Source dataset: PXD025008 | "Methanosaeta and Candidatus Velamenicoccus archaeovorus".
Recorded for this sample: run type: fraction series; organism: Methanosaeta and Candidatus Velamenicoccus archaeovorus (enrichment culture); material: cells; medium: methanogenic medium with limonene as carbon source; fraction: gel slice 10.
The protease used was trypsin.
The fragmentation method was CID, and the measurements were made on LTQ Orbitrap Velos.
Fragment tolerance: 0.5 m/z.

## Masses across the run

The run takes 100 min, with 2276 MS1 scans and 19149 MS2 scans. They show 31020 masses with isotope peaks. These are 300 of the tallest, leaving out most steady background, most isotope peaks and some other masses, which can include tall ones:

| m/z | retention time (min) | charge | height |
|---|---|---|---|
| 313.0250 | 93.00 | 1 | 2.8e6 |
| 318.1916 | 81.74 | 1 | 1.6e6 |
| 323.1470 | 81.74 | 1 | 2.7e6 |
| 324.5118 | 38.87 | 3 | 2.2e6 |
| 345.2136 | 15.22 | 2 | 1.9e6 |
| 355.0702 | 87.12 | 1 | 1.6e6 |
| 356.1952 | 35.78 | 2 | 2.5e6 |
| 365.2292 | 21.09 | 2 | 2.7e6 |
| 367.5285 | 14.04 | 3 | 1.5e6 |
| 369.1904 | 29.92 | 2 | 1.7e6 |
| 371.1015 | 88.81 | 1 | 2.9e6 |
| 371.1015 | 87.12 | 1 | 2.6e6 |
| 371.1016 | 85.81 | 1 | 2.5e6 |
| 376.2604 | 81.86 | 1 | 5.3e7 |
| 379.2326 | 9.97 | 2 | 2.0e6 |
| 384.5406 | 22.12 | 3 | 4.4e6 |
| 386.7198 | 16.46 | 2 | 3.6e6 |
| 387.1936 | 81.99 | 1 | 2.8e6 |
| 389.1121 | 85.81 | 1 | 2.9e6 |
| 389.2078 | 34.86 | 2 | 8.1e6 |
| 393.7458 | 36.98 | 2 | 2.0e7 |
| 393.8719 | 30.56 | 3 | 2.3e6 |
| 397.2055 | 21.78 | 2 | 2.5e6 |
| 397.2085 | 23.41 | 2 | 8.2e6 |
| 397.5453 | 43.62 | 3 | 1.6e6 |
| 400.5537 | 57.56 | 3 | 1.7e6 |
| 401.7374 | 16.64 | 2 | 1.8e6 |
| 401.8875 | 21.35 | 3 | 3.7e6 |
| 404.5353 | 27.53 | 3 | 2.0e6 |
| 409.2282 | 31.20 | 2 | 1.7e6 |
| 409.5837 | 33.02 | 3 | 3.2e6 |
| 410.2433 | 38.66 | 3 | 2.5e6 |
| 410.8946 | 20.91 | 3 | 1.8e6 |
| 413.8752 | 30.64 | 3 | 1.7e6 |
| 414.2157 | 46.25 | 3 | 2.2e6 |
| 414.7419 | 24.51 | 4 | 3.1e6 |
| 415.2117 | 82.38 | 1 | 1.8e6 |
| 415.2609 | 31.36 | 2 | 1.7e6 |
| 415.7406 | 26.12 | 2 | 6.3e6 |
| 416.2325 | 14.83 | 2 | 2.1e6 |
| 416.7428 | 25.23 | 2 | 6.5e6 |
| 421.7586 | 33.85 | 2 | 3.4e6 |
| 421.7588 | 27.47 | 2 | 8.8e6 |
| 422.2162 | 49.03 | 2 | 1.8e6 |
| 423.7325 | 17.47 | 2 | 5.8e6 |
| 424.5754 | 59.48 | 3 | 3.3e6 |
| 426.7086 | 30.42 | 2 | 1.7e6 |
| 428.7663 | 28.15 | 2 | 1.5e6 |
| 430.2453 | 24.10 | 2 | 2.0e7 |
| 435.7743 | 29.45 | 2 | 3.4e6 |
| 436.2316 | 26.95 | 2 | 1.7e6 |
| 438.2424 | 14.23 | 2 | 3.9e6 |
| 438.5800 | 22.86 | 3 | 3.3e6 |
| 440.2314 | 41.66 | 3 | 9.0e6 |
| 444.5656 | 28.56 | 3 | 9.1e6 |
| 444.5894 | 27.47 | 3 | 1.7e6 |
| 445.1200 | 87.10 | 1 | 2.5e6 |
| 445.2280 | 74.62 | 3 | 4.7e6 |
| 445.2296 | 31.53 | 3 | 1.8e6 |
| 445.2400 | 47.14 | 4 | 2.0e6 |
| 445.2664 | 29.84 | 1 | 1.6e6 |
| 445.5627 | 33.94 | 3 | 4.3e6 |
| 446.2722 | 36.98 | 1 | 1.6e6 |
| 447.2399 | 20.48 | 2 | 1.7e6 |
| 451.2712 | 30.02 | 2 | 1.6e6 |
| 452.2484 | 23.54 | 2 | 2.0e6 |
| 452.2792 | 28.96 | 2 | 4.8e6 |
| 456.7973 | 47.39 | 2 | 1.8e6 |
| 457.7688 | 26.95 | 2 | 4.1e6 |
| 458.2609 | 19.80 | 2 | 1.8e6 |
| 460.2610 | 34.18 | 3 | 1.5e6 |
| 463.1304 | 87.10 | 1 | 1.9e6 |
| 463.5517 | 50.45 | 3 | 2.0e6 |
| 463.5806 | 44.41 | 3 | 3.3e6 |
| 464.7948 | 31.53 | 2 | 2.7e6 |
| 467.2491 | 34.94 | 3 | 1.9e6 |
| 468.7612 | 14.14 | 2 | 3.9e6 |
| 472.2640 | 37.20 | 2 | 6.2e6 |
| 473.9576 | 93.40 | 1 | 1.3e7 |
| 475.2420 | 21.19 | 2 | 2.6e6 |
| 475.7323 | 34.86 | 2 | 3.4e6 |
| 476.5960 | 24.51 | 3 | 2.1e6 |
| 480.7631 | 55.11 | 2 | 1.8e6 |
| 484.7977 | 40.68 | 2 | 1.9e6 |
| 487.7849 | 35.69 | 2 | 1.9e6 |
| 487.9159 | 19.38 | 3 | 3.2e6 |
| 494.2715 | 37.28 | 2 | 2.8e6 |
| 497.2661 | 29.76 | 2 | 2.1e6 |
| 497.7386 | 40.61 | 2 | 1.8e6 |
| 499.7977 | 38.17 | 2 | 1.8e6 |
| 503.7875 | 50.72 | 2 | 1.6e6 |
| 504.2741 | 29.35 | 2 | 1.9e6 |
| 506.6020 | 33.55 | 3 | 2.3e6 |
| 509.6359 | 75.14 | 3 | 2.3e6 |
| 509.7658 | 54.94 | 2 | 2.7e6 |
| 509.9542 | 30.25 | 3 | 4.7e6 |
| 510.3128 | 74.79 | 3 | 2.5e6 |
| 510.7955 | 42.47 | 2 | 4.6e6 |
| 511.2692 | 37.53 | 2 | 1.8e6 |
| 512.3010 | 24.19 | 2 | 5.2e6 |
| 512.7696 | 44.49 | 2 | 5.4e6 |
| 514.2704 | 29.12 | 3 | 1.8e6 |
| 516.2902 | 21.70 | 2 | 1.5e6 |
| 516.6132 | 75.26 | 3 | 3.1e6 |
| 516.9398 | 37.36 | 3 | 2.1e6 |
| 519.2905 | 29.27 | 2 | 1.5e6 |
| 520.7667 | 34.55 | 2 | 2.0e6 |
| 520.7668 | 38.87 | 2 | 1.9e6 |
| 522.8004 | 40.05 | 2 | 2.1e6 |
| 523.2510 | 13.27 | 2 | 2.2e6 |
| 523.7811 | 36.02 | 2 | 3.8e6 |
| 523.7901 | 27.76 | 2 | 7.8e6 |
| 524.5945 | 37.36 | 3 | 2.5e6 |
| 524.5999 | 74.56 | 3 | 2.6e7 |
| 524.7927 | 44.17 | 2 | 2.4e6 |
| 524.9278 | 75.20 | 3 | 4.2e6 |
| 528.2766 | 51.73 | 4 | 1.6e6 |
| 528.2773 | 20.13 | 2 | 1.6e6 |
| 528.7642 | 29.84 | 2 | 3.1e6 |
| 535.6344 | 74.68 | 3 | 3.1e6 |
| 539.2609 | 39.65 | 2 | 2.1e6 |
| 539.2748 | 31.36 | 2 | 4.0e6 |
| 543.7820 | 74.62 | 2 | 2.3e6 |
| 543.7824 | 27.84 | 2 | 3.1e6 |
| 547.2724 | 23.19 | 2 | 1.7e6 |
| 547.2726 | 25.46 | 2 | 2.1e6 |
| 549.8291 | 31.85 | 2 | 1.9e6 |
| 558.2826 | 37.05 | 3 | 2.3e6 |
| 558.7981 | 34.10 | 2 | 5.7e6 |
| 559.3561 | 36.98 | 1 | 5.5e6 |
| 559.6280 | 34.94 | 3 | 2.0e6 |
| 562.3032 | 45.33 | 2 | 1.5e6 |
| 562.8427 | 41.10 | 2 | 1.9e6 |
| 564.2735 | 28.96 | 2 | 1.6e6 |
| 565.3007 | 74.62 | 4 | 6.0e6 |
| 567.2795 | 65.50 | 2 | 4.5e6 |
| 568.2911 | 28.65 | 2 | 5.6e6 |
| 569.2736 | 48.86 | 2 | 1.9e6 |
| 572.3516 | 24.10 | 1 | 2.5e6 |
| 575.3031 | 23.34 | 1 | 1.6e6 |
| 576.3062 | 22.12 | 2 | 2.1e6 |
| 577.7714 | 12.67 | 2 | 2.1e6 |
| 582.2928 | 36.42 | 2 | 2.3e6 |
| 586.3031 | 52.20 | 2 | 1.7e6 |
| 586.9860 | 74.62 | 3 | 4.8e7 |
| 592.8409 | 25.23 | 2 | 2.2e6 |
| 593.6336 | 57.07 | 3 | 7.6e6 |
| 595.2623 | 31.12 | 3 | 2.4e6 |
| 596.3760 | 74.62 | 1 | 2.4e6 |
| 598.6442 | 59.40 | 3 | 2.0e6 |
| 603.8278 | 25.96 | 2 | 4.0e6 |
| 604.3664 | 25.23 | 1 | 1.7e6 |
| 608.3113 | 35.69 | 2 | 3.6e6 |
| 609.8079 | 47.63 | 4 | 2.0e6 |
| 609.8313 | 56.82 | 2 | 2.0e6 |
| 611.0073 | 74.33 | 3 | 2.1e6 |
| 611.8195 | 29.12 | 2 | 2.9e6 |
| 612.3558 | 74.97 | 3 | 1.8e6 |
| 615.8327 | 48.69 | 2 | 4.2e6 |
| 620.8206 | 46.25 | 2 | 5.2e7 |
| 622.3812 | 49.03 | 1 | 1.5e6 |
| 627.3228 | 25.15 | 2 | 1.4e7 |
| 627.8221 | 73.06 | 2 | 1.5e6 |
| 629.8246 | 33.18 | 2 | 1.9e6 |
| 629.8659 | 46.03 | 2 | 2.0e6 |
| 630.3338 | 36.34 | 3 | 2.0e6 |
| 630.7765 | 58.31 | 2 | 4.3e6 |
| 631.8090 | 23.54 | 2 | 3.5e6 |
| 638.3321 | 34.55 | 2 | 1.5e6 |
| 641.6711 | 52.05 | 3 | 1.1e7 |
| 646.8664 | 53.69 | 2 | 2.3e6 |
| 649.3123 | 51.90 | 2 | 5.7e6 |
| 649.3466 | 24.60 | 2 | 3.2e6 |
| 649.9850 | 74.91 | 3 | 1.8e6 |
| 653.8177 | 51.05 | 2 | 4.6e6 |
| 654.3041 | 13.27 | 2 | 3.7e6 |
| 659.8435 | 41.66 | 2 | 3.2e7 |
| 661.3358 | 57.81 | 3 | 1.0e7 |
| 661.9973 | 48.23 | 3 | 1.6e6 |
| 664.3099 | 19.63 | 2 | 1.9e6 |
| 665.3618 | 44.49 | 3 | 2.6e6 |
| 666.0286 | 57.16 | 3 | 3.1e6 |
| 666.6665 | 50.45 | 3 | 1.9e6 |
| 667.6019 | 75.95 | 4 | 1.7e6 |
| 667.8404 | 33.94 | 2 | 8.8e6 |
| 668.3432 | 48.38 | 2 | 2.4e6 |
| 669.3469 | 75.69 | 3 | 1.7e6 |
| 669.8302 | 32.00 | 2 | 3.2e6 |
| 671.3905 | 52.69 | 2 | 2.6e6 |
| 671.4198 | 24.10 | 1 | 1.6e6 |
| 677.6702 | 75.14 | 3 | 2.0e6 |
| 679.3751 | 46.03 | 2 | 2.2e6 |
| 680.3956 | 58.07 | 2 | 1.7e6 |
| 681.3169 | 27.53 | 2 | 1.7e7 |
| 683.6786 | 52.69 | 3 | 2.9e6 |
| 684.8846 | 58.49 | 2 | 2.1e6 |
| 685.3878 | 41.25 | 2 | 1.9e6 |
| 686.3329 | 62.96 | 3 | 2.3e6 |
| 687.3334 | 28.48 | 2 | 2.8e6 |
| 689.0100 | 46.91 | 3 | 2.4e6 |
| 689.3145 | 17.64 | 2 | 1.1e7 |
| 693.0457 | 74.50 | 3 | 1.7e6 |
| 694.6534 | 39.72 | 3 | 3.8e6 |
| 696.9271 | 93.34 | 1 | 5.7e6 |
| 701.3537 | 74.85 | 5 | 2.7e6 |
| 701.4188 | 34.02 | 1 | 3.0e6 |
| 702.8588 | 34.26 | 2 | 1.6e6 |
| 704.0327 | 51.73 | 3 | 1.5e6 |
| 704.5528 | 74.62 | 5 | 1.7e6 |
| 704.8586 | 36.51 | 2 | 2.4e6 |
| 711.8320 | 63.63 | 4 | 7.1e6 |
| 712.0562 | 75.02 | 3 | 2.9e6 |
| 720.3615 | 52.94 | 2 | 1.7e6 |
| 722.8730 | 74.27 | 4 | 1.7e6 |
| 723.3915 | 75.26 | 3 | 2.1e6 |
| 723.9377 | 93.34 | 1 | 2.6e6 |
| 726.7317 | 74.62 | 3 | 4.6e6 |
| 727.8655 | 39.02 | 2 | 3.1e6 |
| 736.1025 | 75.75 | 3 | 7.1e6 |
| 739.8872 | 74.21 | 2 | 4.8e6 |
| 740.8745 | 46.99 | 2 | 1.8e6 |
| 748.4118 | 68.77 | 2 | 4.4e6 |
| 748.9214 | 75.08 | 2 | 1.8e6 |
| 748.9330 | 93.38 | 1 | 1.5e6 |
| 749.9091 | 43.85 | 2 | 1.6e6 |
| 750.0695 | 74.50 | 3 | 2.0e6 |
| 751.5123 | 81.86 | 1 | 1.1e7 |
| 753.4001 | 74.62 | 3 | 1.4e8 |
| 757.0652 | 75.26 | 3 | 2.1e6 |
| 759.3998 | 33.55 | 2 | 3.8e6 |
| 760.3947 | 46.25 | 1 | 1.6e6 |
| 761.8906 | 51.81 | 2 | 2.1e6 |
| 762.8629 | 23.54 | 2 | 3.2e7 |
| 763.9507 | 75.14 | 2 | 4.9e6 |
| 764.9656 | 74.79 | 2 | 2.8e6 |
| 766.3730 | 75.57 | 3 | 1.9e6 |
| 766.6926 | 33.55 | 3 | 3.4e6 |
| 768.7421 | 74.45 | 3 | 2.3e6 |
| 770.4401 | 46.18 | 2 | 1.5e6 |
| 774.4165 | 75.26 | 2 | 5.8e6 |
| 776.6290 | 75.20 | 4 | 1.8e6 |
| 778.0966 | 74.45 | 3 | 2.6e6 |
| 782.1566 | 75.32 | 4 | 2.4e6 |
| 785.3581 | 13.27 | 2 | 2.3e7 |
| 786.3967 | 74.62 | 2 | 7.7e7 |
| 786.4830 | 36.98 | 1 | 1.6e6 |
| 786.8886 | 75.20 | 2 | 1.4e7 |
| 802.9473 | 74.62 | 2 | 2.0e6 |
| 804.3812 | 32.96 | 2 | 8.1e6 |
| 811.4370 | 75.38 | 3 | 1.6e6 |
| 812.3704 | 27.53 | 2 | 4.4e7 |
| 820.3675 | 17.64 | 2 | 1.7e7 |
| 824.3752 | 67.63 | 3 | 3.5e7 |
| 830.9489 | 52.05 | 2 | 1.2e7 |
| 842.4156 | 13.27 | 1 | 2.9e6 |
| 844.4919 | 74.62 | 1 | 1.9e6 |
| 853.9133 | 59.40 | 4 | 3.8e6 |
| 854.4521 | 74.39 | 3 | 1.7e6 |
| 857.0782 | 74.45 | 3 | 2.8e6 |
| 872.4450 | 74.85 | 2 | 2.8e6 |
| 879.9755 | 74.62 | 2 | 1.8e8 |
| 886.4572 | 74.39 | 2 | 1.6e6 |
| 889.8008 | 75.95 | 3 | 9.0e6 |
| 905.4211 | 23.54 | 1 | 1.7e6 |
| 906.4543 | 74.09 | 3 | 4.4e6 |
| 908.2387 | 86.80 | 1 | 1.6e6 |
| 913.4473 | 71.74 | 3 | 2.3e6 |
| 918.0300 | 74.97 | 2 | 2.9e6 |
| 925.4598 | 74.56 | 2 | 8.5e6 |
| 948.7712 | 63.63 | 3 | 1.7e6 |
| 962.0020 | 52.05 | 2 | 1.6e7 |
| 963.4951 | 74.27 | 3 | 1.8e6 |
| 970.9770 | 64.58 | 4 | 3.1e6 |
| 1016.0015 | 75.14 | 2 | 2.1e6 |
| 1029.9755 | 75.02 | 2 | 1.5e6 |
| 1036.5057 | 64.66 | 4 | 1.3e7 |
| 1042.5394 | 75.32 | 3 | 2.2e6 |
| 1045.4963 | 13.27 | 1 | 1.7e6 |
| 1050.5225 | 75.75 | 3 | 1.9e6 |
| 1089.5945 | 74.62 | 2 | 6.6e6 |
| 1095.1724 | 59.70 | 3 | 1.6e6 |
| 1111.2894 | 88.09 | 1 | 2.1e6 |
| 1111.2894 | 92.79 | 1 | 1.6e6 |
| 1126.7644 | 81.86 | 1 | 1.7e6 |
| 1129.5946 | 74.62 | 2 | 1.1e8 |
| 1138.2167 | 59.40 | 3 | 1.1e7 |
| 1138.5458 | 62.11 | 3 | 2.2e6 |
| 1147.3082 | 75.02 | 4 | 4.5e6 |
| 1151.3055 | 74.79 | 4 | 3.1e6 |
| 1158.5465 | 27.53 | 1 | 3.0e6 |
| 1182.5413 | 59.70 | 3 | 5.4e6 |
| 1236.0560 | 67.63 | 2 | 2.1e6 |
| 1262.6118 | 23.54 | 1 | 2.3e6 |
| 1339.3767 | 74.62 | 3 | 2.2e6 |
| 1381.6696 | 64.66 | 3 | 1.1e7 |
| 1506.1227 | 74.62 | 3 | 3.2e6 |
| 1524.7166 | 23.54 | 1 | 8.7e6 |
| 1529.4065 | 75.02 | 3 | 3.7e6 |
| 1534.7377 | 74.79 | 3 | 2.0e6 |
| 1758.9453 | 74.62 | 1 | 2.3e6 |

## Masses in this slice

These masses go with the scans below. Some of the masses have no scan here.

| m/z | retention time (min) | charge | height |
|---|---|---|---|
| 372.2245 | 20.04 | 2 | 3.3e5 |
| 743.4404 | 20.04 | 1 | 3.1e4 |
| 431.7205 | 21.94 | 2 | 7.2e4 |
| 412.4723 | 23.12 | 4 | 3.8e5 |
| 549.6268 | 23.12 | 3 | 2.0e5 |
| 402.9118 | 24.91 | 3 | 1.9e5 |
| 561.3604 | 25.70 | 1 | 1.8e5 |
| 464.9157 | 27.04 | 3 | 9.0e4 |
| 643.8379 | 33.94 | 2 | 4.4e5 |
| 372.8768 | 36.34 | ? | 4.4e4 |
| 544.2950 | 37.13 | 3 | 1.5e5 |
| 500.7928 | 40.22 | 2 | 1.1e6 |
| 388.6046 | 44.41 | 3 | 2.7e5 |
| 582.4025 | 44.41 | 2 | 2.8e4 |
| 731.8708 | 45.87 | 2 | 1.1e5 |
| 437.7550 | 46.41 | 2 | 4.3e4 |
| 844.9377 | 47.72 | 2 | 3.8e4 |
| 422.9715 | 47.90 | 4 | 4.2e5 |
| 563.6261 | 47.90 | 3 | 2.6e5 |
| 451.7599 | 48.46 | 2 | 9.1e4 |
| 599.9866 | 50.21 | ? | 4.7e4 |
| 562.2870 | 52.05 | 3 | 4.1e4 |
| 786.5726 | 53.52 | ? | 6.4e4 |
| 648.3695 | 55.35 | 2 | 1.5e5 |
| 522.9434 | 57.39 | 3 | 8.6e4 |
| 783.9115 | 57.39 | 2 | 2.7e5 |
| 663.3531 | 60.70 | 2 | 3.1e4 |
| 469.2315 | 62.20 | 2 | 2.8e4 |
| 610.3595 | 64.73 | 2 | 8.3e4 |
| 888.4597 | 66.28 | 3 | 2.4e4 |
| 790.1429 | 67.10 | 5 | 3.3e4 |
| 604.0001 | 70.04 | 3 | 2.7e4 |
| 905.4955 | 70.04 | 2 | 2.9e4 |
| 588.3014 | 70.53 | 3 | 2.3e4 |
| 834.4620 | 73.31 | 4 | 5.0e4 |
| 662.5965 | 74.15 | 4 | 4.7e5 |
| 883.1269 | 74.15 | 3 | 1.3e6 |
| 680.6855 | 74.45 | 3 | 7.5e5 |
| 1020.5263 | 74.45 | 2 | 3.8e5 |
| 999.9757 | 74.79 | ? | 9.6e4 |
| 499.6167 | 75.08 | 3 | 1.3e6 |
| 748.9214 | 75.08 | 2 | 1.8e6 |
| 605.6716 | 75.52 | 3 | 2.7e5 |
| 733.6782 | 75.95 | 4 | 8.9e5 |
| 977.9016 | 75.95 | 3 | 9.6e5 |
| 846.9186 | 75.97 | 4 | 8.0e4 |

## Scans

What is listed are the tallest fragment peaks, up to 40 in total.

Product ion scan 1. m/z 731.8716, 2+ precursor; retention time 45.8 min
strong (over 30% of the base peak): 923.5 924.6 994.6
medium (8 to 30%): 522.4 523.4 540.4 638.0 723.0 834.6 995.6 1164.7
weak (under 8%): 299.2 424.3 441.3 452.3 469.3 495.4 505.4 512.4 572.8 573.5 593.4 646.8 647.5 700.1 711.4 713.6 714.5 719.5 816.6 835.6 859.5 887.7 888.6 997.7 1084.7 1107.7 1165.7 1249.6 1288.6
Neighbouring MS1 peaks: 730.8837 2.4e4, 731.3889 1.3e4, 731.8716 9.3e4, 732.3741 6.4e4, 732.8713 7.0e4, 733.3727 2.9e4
Plausible peptides: {"IGQGLAPDM[+15.9949]EFIR": 0.99}
Interpreted peaks: 923.5 y7 | 994.6 y8 | 924.6 y7 isotope | 723.0 precursor-H2O^2+ | 638.0 y11-H2O^2+ | 995.6 y8 isotope | 522.4 b6-H2O | 540.4 b6 | 1164.7 y10 | 469.3 b5 | 512.4 a6 | 1165.7 y10 isotope | 1107.7 y9 | 711.4 y5 | 441.3 a5 | 452.3 b5-NH3 | 299.2 b3

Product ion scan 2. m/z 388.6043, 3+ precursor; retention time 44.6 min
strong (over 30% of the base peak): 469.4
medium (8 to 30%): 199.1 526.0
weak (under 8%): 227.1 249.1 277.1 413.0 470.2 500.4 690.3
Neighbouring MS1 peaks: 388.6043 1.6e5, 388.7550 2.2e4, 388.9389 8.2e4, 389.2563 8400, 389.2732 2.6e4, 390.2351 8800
Plausible peptides: {"IIIRPIGIIR": 0.90}
Interpreted peaks: 469.4 y8^2+ | 526.0 y9^2+ | 199.1 a2 | 227.1 b2 | 277.1 y5-H2O^2+ | 249.1 b4^2+

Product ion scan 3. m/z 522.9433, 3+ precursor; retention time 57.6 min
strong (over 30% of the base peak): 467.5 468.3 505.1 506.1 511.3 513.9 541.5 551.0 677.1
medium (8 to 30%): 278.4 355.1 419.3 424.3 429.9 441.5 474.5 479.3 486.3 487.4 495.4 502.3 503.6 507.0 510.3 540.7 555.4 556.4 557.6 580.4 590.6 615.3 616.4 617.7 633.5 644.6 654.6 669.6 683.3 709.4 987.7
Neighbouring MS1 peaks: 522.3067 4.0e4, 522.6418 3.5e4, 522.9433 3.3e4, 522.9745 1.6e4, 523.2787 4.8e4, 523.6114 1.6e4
Plausible peptides: {"TITAVFPGAEIYER": 0.99}
Interpreted peaks: 467.5 y3 or y8^2+ | 541.5 y9^2+ | 677.1 y12^2+ | 551.0 b11^2+ | 486.3 b5 | 633.5 b6 | 709.4 y5 | 580.4 y4 | 429.9 b9^2+ | 987.7 b10 | 419.3 y7^2+

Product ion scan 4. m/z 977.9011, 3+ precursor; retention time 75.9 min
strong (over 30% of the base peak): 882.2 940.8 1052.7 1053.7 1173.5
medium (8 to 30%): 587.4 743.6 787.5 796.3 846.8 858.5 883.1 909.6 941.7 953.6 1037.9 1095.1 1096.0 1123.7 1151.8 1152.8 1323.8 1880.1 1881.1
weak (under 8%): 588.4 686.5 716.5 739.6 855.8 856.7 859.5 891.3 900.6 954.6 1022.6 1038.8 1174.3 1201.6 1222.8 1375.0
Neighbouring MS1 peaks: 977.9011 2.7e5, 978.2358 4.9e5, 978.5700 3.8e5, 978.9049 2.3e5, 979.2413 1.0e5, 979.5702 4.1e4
Plausible peptides: {"AFIAGAGGAAALPGVIASLTAVPVLGVPIETK": 0.90}
Interpreted peaks: 1052.7 y10 | 940.8 b22^2+ | 882.2 b21-H2O^2+ | 1173.5 b27^2+ | 1053.7 y10 isotope | 1151.8 y11 | 587.4 y5 | 743.6 y7 | 858.5 b11 | 953.6 b12-H2O | 787.5 b10 | 1037.9 y21^2+ | 1152.8 y11 isotope | 1881.1 b22 isotope | 1880.1 b22 | 1123.7 b26^2+ | 1095.1 b25^2+ | 846.8 b20-H2O^2+ | 796.3 b19-H2O^2+ | 1323.8 y13 | 1222.8 y12 | 716.5 b9 | 891.3 b21^2+ | 686.5 y6 | 856.7 y8 | 739.6 b18-H2O^2+ | 954.6 b12-H2O isotope | 1201.6 y26^2+ | 859.5 b11 isotope | 855.8 b20^2+

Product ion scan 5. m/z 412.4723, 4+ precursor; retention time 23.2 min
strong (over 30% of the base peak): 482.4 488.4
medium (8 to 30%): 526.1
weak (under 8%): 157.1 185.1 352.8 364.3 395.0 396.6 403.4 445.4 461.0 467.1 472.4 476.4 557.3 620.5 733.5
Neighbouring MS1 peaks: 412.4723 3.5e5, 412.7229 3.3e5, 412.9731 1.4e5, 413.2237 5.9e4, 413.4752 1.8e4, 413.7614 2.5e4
Plausible peptides: {"AIEDKM[+15.9949]PLLSEKEK": 0.99}
Interpreted peaks: 488.4 y12^3+ | 482.4 y12-H2O^3+ | 526.1 y13^3+ | 445.4 y11^3+ | 157.1 a2 | 472.4 y8^2+ | 185.1 b2

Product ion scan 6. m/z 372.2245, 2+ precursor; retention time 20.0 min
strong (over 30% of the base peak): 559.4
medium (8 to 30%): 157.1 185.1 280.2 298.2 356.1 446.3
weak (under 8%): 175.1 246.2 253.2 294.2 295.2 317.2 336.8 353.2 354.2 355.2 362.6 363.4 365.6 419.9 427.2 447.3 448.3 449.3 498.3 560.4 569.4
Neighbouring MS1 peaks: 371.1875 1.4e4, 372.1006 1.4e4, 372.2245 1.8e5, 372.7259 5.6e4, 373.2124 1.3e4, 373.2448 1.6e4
Plausible peptides: {"AILEAAR": 0.98}
Interpreted peaks: 559.4 y5 | 185.1 b2 | 157.1 y1-H2O or a2 | 446.3 y4 | 280.2 b3-H2O | 298.2 b3 | 363.4 precursor-H2O^2+ | 317.2 y3 | 427.2 b4 | 560.4 y5 isotope | 246.2 y2 | 447.3 y4 isotope

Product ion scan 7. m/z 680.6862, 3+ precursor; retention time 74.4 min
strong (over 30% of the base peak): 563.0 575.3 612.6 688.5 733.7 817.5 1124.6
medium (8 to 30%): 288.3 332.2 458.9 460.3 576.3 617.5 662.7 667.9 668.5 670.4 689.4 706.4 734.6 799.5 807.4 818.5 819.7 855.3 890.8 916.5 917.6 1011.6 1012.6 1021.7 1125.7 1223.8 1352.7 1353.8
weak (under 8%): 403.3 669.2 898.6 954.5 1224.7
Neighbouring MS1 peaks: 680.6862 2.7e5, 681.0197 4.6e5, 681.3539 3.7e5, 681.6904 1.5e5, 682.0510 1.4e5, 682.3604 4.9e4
Plausible peptides: {"IFAPYNTFGIVEIN[+0.9840]GDLR": 0.98}
Interpreted peaks: 575.3 y5 | 733.7 b13^2+ | 612.6 b11^2+ | 817.5 y7 | 688.5 y6 | 1124.6 b10 | 563.0 b10^2+ | 1125.7 b10 isotope | 855.3 y15^2+ | 916.5 y8 | 576.3 y5 isotope | 1352.7 b12 | 890.8 y16^2+ | 1011.6 b9 | 818.5 y7 isotope | 458.9 y8^2+ | 689.4 y6 isotope | 1353.8 b12 isotope | 670.4 y6-H2O | 799.5 y7-H2O | 288.3 y2 | 1223.8 b11 | 617.5 y11^2+ | 917.6 y8 isotope | 706.4 b6 | 332.2 b3 | 807.4 b7 | 667.9 y12^2+ or b12-H2O^2+ | 1012.6 b9 isotope | 460.3 y4 | 1224.7 b11 isotope | 954.5 b8 | 898.6 y8-H2O | 403.3 y3

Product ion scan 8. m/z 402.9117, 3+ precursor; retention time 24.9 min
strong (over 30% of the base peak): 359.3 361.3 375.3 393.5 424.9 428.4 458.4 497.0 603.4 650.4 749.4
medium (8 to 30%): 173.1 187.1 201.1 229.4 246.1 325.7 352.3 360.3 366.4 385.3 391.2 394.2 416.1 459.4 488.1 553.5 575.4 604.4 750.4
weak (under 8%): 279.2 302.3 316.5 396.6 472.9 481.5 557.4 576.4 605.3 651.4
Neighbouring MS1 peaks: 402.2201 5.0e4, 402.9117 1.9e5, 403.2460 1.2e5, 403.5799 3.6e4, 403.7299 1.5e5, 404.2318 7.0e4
Plausible peptides: {"TIHPSNVVIVK": 0.99}
Interpreted peaks: 458.4 y4 | 359.3 y3 | 375.3 b7^2+ | 497.0 y9^2+ | 749.4 b7 | 650.4 b6 | 424.9 b8^2+ | 428.4 y8^2+ | 352.3 b3 | 459.4 y4 isotope | 553.5 y10^2+ | 366.4 b7-H2O^2+ | 360.3 y3 isotope | 246.1 y2 | 750.4 b7 isotope | 325.7 b6^2+ | 187.1 a2 | 557.4 y5 | 651.4 b6 isotope | 481.5 b9^2+ | 279.2 y5^2+

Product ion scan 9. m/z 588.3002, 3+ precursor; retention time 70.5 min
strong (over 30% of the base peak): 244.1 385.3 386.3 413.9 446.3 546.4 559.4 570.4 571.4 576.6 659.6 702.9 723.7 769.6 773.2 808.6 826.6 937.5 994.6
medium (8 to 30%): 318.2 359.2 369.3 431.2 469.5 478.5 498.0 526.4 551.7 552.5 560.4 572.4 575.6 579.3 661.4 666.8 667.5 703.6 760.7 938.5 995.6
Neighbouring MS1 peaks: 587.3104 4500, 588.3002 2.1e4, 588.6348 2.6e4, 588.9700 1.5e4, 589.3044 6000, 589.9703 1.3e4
Plausible peptides: {"AFVLDDFEGPIISDPK": 0.99}
Interpreted peaks: 773.2 y14^2+ | 659.6 b12^2+ | 413.9 y8^2+ | 385.3 y7^2+ | 559.4 y5 | 723.7 y13^2+ | 826.6 y8 | 702.9 b13^2+ | 244.1 y2 | 937.5 b8 | 446.3 y4 | 769.6 y7 | 994.6 b9 | 546.4 b5 or b10^2+ | 808.6 b7 | 661.4 b6 | 359.2 y3 | 498.0 b9^2+ | 560.4 y5 isotope | 318.2 b3 | 666.8 y12^2+ | 478.5 y9^2+ | 938.5 b8 isotope | 431.2 b4 | 469.5 b8^2+ or y9-H2O^2+ | 995.6 b9 isotope | 551.7 y10^2+ | 760.7 b14^2+

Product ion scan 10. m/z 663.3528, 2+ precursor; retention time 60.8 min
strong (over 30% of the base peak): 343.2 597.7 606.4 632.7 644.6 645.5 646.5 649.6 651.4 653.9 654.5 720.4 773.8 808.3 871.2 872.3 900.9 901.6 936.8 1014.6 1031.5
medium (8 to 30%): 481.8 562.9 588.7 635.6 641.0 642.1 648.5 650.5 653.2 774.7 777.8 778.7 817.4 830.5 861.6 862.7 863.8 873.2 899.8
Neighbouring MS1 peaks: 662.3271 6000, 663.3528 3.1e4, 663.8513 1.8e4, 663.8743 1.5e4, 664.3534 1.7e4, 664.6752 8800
Plausible peptides: {"TIYVEPGTAVYI": 0.40}
Interpreted peaks: 720.4 y7 | 654.5 precursor-H2O^2+ | 1031.5 b10 | 606.4 b5 | 861.6 b8

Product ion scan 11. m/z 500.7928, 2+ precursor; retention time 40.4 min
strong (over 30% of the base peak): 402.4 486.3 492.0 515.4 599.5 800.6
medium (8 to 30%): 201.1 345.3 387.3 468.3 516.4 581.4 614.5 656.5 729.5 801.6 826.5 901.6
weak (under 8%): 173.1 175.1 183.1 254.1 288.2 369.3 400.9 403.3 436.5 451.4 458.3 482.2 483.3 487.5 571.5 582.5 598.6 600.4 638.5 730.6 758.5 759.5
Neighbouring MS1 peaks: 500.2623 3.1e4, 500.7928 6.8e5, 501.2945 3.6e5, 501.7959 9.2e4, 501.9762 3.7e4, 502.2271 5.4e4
Plausible peptides: {"VTADVLGGIR": 0.99}
Interpreted peaks: 800.6 y8 | 402.4 y4 | 515.4 y5 | 492.0 precursor-H2O^2+ | 599.5 b6 | 486.3 b5 | 729.5 y7 | 801.6 y8 isotope | 201.1 b2 | 345.3 y3 | 614.5 y6 | 387.3 b4 | 468.3 b5-H2O | 581.4 b6-H2O | 826.5 b9 | 656.5 b7 | 516.4 y5 isotope | 901.6 y9 | 451.4 y9^2+ | 254.1 b3-H2O | 403.3 y4 isotope | 600.4 b6 isotope | 730.6 y7 isotope | 458.3 a5 | 288.2 y2 | 400.9 y8^2+ | 175.1 y1 | 571.5 a6 | 638.5 b7-H2O | 487.5 b5 isotope | 183.1 b2-H2O | 369.3 b4-H2O

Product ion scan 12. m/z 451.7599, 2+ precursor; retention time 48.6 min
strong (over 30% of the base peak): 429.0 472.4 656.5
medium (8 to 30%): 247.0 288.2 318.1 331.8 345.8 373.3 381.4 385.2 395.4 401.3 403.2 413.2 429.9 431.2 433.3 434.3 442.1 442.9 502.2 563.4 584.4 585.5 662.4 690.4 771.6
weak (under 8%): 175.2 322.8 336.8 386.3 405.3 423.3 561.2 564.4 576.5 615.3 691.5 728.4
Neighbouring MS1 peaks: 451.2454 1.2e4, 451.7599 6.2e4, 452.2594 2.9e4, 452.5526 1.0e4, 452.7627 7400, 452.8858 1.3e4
Plausible peptides: {"MDAIALIR": 0.99}
Interpreted peaks: 472.4 y4 | 656.5 y6 | 585.5 y5 | 431.2 b4 | 771.6 y7 | 247.0 b2 | 318.1 b3 | 442.9 precursor-H2O^2+ | 401.3 y3 | 288.2 y2 | 413.2 b4-H2O | 502.2 b5 | 615.3 b6 | 728.4 b7 | 175.2 y1

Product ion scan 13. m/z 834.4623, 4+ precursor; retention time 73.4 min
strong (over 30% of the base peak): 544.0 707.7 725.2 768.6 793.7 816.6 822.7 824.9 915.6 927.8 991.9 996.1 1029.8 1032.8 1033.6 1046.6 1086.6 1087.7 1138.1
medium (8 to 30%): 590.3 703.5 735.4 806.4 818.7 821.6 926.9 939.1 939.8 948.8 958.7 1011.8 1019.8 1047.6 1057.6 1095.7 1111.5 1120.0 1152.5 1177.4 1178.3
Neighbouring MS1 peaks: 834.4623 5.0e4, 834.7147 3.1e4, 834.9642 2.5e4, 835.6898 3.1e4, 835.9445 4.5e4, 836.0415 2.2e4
Plausible peptides: no peptide assigned

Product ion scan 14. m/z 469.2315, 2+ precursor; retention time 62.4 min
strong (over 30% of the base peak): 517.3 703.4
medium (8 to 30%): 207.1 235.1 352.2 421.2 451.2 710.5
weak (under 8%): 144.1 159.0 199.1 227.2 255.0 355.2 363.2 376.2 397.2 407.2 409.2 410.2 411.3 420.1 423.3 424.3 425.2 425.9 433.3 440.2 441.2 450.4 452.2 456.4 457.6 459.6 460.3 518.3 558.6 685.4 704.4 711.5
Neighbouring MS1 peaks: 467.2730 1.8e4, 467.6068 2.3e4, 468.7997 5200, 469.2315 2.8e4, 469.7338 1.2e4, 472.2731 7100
Plausible peptides: {"SFWPWSK": 0.99}
Interpreted peaks: 703.4 y5 | 517.3 y4 | 207.1 a2 | 235.1 b2 | 421.2 b3 | 352.2 y5^2+ | 460.3 precursor-H2O^2+ | 159.0 immonium W | 425.9 y6^2+

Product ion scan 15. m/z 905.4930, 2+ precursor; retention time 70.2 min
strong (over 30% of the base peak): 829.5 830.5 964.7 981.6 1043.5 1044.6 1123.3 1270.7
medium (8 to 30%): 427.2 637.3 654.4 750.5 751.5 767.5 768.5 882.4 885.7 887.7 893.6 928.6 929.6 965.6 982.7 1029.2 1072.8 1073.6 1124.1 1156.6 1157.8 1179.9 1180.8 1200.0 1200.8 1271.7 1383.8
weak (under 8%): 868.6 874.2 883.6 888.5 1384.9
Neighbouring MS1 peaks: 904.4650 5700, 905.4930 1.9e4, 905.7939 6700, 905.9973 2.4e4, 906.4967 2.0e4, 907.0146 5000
Plausible peptides: {"IDVVLNIDVPDEELVK": 0.90}
Interpreted peaks: 829.5 y7 | 1043.5 y9 | 1270.7 y11 | 981.6 b9 | 1044.6 y9 isotope | 830.5 y7 isotope | 767.5 b7 | 1156.6 y10 | 928.6 y8 | 1271.7 y11 isotope | 1383.8 y12 | 750.5 b7-NH3 | 982.7 b9 isotope | 882.4 b8 | 637.3 b6-NH3 | 929.6 y8 isotope | 654.4 b6 | 427.2 b4 | 1157.8 y10 isotope | 751.5 b7-NH3 isotope | 768.5 b7 isotope | 1384.9 y12 isotope

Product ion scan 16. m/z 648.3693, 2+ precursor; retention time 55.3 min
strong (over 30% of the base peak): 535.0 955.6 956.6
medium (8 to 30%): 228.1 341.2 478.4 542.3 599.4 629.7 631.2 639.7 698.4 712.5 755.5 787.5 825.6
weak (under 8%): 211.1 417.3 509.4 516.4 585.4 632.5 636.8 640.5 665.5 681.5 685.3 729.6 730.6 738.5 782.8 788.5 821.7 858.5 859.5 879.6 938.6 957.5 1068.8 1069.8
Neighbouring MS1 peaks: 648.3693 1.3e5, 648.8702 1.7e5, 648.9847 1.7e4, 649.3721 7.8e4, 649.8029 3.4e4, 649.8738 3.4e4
Plausible peptides: {"LNLPAGVDVEIR": 0.99}
Interpreted peaks: 955.6 y9 | 956.6 y9 isotope | 535.0 y10^2+ | 478.4 y9^2+ | 631.2 y5 | 341.2 b3 | 228.1 b2 | 639.7 precursor-H2O^2+ | 787.5 y7 | 712.5 y6-H2O | 1068.8 y10 | 858.5 y8 | 665.5 b7 | 938.6 y9-NH3 | 1069.8 y10 isotope | 417.3 y3 | 859.5 y8 isotope | 788.5 y7 isotope | 211.1 b2-NH3 | 516.4 y4 | 509.4 b5 | 879.6 b9

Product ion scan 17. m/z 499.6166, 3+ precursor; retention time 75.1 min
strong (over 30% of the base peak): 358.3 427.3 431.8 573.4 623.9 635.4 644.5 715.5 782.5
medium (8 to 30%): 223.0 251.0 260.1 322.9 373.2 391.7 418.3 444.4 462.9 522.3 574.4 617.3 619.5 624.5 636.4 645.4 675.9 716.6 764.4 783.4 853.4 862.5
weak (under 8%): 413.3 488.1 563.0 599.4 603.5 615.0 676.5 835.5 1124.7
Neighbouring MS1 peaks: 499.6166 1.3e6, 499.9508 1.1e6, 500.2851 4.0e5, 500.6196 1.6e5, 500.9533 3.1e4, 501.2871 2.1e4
Plausible peptides: {"SYSLALFAAEALLK": 0.99}
Interpreted peaks: 644.5 y6 | 427.3 b8^2+ | 431.8 y8^2+ | 715.5 y7 | 635.4 b6 | 573.4 y5 | 358.3 y7^2+ | 623.9 y12^2+ | 782.5 b7 | 462.9 b9^2+ | 391.7 b7^2+ | 619.5 b12^2+ | 645.4 y6 isotope | 617.3 b6-H2O | 675.9 b13^2+ | 444.4 y4 | 223.0 y4^2+ or a2 | 260.1 y2 | 862.5 y8 | 716.6 y7 isotope | 764.4 b7-H2O | 251.0 b2 | 853.4 b8 | 322.9 y6^2+ | 783.4 b7 isotope | 522.3 b5 | 636.4 b6 isotope | 418.3 b8-H2O^2+ | 373.2 y3 | 574.4 y5 isotope | 563.0 b11^2+ | 835.5 b8-H2O | 1124.7 b11 | 615.0 y12-H2O^2+

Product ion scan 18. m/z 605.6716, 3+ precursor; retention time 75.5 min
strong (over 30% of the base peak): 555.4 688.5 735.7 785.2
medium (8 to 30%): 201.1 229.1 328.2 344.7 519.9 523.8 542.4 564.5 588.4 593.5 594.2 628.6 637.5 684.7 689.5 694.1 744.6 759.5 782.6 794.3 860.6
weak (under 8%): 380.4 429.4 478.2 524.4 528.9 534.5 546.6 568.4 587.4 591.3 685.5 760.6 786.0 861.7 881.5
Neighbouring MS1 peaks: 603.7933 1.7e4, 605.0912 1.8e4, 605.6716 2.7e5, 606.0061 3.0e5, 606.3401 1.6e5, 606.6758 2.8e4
Plausible peptides: {"DLVTIAAEAATAPGFLVR": 0.99}
Interpreted peaks: 688.5 y6 | 555.4 b12-H2O^2+ | 735.7 y15-H2O^2+ | 785.2 y16-H2O^2+ | 744.6 y15^2+ | 689.5 y6 isotope | 794.3 y16^2+ | 628.6 y13-H2O^2+ | 328.2 b3 | 564.5 b12^2+ | 229.1 b2 | 860.6 y8 | 759.5 y7 | 201.1 a2 | 344.7 y6^2+ | 519.9 b11-H2O^2+ | 542.4 b5 | 637.5 y13^2+ | 694.1 y14^2+ | 524.4 b5-H2O | 528.9 b11^2+ | 591.3 y5 | 380.4 y7^2+ | 861.7 y8 isotope | 534.5 y4 | 429.4 b4

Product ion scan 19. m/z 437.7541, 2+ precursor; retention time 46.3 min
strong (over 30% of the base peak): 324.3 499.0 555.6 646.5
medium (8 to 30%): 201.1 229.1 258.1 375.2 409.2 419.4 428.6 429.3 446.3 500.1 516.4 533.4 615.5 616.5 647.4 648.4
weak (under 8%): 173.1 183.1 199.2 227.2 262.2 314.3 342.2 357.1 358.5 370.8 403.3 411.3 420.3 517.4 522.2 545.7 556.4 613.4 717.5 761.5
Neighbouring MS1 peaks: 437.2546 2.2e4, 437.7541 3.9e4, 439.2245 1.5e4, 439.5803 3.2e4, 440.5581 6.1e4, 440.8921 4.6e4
Plausible peptides: {"LDLSALSR": 0.99}
Interpreted peaks: 646.5 y6 | 533.4 y5 | 428.6 precursor-H2O^2+ | 647.4 y6 isotope | 446.3 y4 | 375.2 y3 | 229.1 b2 | 516.4 y5-NH3 | 201.1 a2 | 342.2 b3 | 411.3 b4-H2O | 314.3 a3 | 761.5 y7 | 262.2 y2 | 613.4 b6

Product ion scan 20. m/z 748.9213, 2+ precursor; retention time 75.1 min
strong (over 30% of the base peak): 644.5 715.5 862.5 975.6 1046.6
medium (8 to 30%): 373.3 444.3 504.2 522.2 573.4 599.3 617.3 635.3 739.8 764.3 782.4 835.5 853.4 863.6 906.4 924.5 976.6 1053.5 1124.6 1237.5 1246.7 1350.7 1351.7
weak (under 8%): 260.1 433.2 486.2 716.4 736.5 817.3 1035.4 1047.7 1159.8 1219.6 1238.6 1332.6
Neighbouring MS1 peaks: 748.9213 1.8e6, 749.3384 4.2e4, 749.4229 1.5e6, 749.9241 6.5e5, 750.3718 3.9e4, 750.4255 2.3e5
The same neutral mass as scan 17, at another charge and at about the same time. Recurring here: that scan's b11, y2, y3, y4, y5, y6, y7 and y8.
Plausible peptides: {"SYSLALFAAEALLK": 0.99}
Interpreted peaks: 862.5 y8 | 715.5 y7 | 975.6 y9 | 644.5 y6 | 1046.6 y10 | 573.4 y5 | 617.3 b6-H2O | 504.2 b5-H2O | 635.3 b6 | 1237.5 b12 | 444.3 y4 | 1350.7 b13 | 1246.7 y12 | 853.4 b8 | 764.3 b7-H2O | 1053.5 b10 | 924.5 b9 | 863.6 y8 isotope | 835.5 b8-H2O | 782.4 b7 | 1124.6 b11 | 1351.7 b13 isotope | 522.2 b5 | 739.8 precursor-H2O^2+ | 976.6 y9 isotope | 906.4 b9-H2O | 373.3 y3 | 1159.8 y11 | 433.2 b4-H2O | 716.4 y7 isotope | 1219.6 b12-H2O | 1238.6 b12 isotope | 1035.4 b10-H2O | 1047.7 y10 isotope | 260.1 y2

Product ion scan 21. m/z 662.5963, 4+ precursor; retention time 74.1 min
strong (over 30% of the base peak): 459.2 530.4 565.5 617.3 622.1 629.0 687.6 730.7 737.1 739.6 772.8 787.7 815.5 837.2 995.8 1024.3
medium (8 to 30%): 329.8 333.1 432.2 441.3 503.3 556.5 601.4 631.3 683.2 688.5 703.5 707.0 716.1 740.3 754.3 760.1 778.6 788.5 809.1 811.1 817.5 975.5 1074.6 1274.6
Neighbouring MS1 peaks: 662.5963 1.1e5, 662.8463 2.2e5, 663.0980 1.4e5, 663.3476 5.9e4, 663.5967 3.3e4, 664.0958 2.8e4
Plausible peptides: {"GFQVAEEDVVTVMLEDKVGAAAAVAK": 0.99}
Interpreted peaks: 687.6 y14^2+ | 787.7 y16^2+ | 772.8 y23^3+ | 622.1 y13^2+ | 815.5 b15-H2O^2+ or y24^3+ | 739.6 y22^3+ or y9-H2O | 837.2 y17^2+ | 565.5 y12^2+ | 530.4 y6 | 737.1 y15^2+ | 459.2 y5 | 995.8 b18^2+ | 1024.3 b19^2+ | 975.5 b9 | 703.5 b13^2+ | 601.4 y7 | 432.2 b4 | 760.1 b14^2+ | 441.3 y5-H2O | 778.6 y16-H2O^2+ | 503.3 b5 | 1074.6 b10 | 333.1 b3 | 1274.6 b12 | 329.8 y8^2+

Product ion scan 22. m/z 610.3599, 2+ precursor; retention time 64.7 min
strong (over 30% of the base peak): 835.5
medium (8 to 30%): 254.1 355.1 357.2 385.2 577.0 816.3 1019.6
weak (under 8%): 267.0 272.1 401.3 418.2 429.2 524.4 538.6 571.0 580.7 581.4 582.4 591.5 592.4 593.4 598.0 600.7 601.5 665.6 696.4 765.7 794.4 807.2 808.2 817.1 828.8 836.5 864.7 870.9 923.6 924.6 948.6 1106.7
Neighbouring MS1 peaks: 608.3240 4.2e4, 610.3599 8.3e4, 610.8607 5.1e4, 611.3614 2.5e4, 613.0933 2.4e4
Plausible peptides: {"ISAIPTLMVFK": 0.99}
Interpreted peaks: 835.5 y7 | 385.2 b4 | 357.2 a4 | 1019.6 y9 | 254.1 b3-H2O | 272.1 b3 | 601.5 precursor-H2O^2+ | 948.6 y8 | 1106.7 y10 | 836.5 y7 isotope | 524.4 y4 | 418.2 y7^2+ | 696.4 b7

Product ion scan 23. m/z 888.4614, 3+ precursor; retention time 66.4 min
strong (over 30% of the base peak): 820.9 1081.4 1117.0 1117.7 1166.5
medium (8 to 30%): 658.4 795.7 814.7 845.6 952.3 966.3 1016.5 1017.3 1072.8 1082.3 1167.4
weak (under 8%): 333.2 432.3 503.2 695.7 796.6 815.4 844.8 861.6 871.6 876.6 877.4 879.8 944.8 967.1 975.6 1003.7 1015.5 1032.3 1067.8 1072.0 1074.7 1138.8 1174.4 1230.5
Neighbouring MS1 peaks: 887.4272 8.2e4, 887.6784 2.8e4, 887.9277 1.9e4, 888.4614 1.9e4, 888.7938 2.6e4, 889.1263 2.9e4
Relative to scan 21, the neutral mass is about 16.01 Da heavier. The peaks in common include scan 21's b3, b4, b5, b9 and b10. Shifted by that mass, divided by the ion's charge: scan 21's b18^2+ to 1003.7, b19^2+ to 1032.3, y16^2+ to 795.7.
Plausible peptides: {"GFQVAEEDVVTVM[+15.9949]LEDKVGAAAAVAK": 0.99}
Interpreted peaks: 1117.0 y22^2+ | 1166.5 y23^2+ | 1081.4 y21^2+ | 820.9 y24^3+ | 1016.5 y20^2+ | 952.3 y19^2+ | 814.7 y24-H2O^3+ | 795.7 y16^2+ | 658.4 y8 | 1003.7 b18^2+ | 333.2 b3 | 1032.3 b19^2+ | 432.3 b4 | 503.2 b5 | 1174.4 b23^2+ | 1138.8 b22^2+ | 1074.7 b10 | 975.6 b9 | 1067.8 b20^2+

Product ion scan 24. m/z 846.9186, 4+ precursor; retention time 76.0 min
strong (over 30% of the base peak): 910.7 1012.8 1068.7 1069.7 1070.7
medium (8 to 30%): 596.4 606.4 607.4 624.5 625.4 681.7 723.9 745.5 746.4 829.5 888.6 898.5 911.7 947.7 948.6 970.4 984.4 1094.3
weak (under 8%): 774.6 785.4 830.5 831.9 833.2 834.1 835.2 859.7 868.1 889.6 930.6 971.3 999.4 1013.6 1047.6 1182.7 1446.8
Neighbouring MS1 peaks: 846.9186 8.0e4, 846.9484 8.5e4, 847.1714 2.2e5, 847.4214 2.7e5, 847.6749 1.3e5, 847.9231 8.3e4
Plausible peptides: {"EEDIAQVLTAQYGFPYLPLANYDIDAEVAR": 0.90}
Interpreted peaks: 1012.8 y18^2+ | 910.7 y16^2+ | 723.9 y13^2+ | 984.4 y17^2+ | 888.6 y8 | 970.4 b17^2+ | 1094.3 y19^2+ | 681.7 b12^2+ | 898.5 b8 | 1446.8 y13 | 831.9 b15^2+ | 785.4 b7 | 889.6 y8 isotope

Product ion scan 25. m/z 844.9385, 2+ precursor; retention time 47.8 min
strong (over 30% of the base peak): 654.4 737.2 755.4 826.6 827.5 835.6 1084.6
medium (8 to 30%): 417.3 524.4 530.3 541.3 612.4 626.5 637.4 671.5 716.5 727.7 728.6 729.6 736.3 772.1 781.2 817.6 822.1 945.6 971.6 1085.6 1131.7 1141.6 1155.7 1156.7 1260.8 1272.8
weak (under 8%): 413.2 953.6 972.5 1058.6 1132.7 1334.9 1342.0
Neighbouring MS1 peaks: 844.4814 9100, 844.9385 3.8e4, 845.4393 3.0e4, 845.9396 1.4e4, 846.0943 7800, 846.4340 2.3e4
Plausible peptides: {"SFLWALETEKEHAK": 0.99}
Interpreted peaks: 835.6 precursor-H2O^2+ | 1084.6 y9 | 772.1 b13^2+ | 1155.7 y10 | 671.5 y11^2+ | 971.6 y8 | 1156.7 y10 isotope | 612.4 y5 | 1085.6 y9 isotope | 1334.9 b11 | 972.5 y8 isotope | 1342.0 y11 | 953.6 y8-H2O

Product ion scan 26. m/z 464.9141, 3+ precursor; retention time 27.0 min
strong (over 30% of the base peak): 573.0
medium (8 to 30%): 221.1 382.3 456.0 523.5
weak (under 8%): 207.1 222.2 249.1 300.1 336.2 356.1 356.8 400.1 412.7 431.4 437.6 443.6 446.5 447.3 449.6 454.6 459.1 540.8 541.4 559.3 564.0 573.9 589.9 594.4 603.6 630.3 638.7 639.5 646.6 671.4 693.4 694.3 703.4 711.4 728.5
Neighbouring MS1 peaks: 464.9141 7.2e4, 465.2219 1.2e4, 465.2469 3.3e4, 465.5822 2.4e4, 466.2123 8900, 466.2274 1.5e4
Plausible peptides: {"TFVM[+15.9949]VKPDGVQR": 0.99}
Interpreted peaks: 573.0 y10^2+ | 523.5 y9^2+ | 221.1 a2 | 382.3 y10^3+ | 249.1 b2 | 336.2 y6^2+ | 646.6 y11^2+ | 671.4 y6 | 594.4 b5

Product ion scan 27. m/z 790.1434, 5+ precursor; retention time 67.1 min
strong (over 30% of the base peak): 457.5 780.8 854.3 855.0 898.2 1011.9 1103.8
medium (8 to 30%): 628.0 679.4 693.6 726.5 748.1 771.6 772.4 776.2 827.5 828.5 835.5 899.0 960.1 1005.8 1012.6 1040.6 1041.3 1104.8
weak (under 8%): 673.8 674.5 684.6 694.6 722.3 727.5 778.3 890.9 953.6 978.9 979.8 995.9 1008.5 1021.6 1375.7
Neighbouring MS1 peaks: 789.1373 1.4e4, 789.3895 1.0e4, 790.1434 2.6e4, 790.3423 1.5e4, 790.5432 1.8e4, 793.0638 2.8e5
Plausible peptides: {"SPDNHYIPSGWMGDFGDLSMDDKYMGDPHSGSTSIK isolated at M+2": 0.85, "SPDN[+0.9840]HYIPSGWMGDFGDLSMDDKYMGDPHSGSTSIK isolated at M+1": 0.05}
Deamidation and a 13C precursor both add about 1 Da.
Interpreted peaks under the best match: 854.3 y24^3+ | 898.2 y25^3+ | 457.5 y9^2+ | 1011.9 b27^3+ | 827.5 b7 | 693.6 b12^2+ | 1040.6 a10 or y29^3+ | 628.0 b11^2+ | 748.1 y21^3+ | 835.5 y23^3+ | 828.5 b7 isotope | 960.1 y26^3+ | 679.4 y7

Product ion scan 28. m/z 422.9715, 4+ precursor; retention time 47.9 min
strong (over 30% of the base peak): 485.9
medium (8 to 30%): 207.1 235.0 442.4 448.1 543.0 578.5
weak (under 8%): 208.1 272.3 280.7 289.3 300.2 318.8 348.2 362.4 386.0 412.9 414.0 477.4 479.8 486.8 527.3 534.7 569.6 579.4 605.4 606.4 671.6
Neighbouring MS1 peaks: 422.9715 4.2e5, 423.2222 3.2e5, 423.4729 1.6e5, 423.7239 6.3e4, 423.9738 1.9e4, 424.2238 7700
Plausible peptides: {"SFLWALETEKEHAK": 0.90}
Interpreted peaks: 485.9 y12^3+ | 578.5 y10^2+ | 448.1 y11^3+ | 207.1 a2 | 543.0 y9^2+ | 235.0 b2 | 671.6 y11^2+ | 605.4 b5 | 477.4 y8-H2O^2+ | 348.2 b3 | 386.0 y10^3+ | 606.4 b5 isotope

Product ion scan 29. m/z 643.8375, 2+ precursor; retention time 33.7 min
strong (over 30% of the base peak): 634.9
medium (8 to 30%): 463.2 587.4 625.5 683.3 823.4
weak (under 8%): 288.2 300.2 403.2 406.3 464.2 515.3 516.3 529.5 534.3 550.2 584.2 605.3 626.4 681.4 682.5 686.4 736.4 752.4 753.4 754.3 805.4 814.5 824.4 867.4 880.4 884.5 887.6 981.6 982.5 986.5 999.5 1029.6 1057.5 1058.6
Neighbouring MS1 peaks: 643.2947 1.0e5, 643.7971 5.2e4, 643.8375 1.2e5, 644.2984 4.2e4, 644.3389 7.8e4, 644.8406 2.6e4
Plausible peptides: {"QESQQVALDLR": 0.99}
Interpreted peaks: 634.9 precursor-H2O^2+ | 587.4 y5 | 463.2 y8-H2O^2+ or y8-NH3^2+ | 683.3 b6-NH3 | 403.2 y3 | 584.2 b5-NH3 | 516.3 y4 | 686.4 y6 | 288.2 y2 | 754.3 b7-NH3 | 1029.6 y9 | 814.5 y7 | 981.6 b9-H2O | 867.4 b8-NH3 | 515.3 y9^2+ | 999.5 b9 | 884.5 b8

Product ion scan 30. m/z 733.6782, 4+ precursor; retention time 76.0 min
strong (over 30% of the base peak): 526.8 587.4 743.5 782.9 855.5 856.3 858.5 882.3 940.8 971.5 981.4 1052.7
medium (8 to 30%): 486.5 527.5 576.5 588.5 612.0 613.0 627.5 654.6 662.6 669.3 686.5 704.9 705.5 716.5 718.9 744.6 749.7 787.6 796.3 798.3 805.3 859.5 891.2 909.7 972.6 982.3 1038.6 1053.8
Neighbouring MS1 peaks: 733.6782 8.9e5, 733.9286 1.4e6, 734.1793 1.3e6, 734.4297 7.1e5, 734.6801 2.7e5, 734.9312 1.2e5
Same neutral mass as scan 4, in a different charge state and at about the same time. Recurring here: scan 4's b11, b20^2+, b21^2+, b22^2+, y5, y6, y7 and y10.
Plausible peptides: {"AFIAGAGGAAALPGVIASLTAVPVLGVPIETK": 0.90}
Interpreted peaks: 981.4 y20^2+ | 743.5 y7 | 940.8 b22^2+ | 1052.7 y10 | 971.5 b12 | 882.3 b21-H2O^2+ | 858.5 b11 | 587.4 y5 | 855.5 b20^2+ | 1053.8 y10 isotope | 805.3 b19^2+ | 891.2 b21^2+ | 744.6 y7 isotope | 972.6 b12 isotope | 662.6 y13^2+ | 686.5 y6 | 588.5 y5 isotope | 787.6 b10 | 576.5 y11^2+ | 612.0 y12^2+ | 798.3 y16^2+ | 716.5 b9 | 859.5 b11 isotope

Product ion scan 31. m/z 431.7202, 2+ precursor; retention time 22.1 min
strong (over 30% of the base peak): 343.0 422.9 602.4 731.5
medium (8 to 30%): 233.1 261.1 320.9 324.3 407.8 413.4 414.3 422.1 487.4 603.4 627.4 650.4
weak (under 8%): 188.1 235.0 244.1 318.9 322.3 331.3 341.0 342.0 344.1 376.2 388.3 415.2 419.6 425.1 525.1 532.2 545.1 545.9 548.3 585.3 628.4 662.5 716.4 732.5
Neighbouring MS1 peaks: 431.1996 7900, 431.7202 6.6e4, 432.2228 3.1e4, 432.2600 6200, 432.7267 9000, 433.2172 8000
Plausible peptides: {"MEDLNLK": 0.85}
Interpreted peaks: 602.4 y5 | 731.5 y6 | 422.9 precursor-H2O^2+ | 261.1 b2 | 233.1 a2 | 603.4 y5 isotope | 487.4 y4 | 716.4 b6 | 376.2 b3 | 732.5 y6 isotope | 585.3 b5-H2O

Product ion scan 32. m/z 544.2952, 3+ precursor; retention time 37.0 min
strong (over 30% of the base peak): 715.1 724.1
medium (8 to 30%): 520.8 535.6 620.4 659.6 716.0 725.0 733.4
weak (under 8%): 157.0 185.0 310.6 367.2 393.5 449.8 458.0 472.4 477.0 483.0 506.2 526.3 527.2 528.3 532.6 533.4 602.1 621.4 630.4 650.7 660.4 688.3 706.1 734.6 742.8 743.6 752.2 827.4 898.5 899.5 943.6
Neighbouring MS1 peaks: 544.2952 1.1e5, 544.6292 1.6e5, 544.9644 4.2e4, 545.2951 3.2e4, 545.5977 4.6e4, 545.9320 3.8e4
Relative to scan 5, this peptide measures about 16.00 Da lighter. Shared peaks include scan 5's b2 and y8^2+. Moved by the same mass, divided by the ion's charge: scan 5's y13^3+ to 520.8.
Plausible peptides: {"AIEDKMPLLSEKEK": 0.99}
Interpreted peaks: 724.1 y12^2+ | 715.1 y12-H2O^2+ | 659.6 y11^2+ | 620.4 y5 | 733.4 y6 | 520.8 y13^3+ | 602.1 y10^2+ | 898.5 b8 | 472.4 y8^2+ | 688.3 b6 | 621.4 y5 isotope | 367.2 y6^2+ | 393.5 b7^2+ | 734.6 y6 isotope | 943.6 y8 | 742.8 b13^2+ | 533.4 y4 | 185.0 b2 | 449.8 b8^2+ | 899.5 b8 isotope | 310.6 y5^2+ | 157.0 a2 | 506.2 b9^2+

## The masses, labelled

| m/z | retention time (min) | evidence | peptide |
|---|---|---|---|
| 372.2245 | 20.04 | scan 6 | AILEAAR |
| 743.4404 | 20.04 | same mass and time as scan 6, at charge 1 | AILEAAR |
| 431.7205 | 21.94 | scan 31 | MEDLNLK |
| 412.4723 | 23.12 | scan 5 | AIEDKM[+15.9949]PLLSEKEK |
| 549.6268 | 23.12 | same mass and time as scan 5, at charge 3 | AIEDKM[+15.9949]PLLSEKEK |
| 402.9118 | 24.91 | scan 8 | TIHPSNVVIVK |
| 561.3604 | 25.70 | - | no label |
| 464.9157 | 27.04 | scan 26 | TFVM[+15.9949]VKPDGVQR |
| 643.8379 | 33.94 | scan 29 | QESQQVALDLR |
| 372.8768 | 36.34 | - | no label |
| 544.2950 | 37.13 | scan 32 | AIEDKMPLLSEKEK |
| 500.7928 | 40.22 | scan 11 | VTADVLGGIR |
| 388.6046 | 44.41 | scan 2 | IIIRPIGIIR |
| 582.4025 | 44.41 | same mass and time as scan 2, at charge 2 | IIIRPIGIIR |
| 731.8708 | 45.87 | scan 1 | IGQGLAPDM[+15.9949]EFIR |
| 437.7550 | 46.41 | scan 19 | LDLSALSR |
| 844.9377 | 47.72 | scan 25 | SFLWALETEKEHAK |
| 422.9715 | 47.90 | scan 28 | SFLWALETEKEHAK |
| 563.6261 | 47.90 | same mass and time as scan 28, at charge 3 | SFLWALETEKEHAK |
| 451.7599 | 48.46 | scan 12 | MDAIALIR |
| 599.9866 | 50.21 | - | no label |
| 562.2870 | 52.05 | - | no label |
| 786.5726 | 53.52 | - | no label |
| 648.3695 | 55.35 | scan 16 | LNLPAGVDVEIR |
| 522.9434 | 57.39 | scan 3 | TITAVFPGAEIYER |
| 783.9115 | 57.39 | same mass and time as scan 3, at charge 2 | TITAVFPGAEIYER |
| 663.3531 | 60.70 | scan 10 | TIYVEPGTAVYI (only a guess) |
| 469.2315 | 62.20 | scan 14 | SFWPWSK |
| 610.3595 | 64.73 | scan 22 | ISAIPTLMVFK |
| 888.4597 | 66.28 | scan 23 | GFQVAEEDVVTVM[+15.9949]LEDKVGAAAAVAK |
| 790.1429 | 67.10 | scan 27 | SPDNHYIPSGWMGDFGDLSMDDKYMGDPHSGSTSIK isolated at M+2 |
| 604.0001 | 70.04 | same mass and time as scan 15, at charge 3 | IDVVLNIDVPDEELVK |
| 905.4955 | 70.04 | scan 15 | IDVVLNIDVPDEELVK |
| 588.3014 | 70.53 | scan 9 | AFVLDDFEGPIISDPK |
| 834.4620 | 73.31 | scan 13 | no label |
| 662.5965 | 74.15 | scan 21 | GFQVAEEDVVTVMLEDKVGAAAAVAK |
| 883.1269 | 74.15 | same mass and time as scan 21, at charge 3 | GFQVAEEDVVTVMLEDKVGAAAAVAK |
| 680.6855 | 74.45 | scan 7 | IFAPYNTFGIVEIN[+0.9840]GDLR |
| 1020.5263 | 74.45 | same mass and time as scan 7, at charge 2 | IFAPYNTFGIVEIN[+0.9840]GDLR |
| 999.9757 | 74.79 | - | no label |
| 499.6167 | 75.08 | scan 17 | SYSLALFAAEALLK |
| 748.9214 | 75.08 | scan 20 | SYSLALFAAEALLK |
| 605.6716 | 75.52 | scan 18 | DLVTIAAEAATAPGFLVR |
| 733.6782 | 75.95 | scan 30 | AFIAGAGGAAALPGVIASLTAVPVLGVPIETK |
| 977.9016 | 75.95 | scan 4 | AFIAGAGGAAALPGVIASLTAVPVLGVPIETK |
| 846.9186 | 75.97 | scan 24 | EEDIAQVLTAQYGFPYLPLANYDIDAEVAR |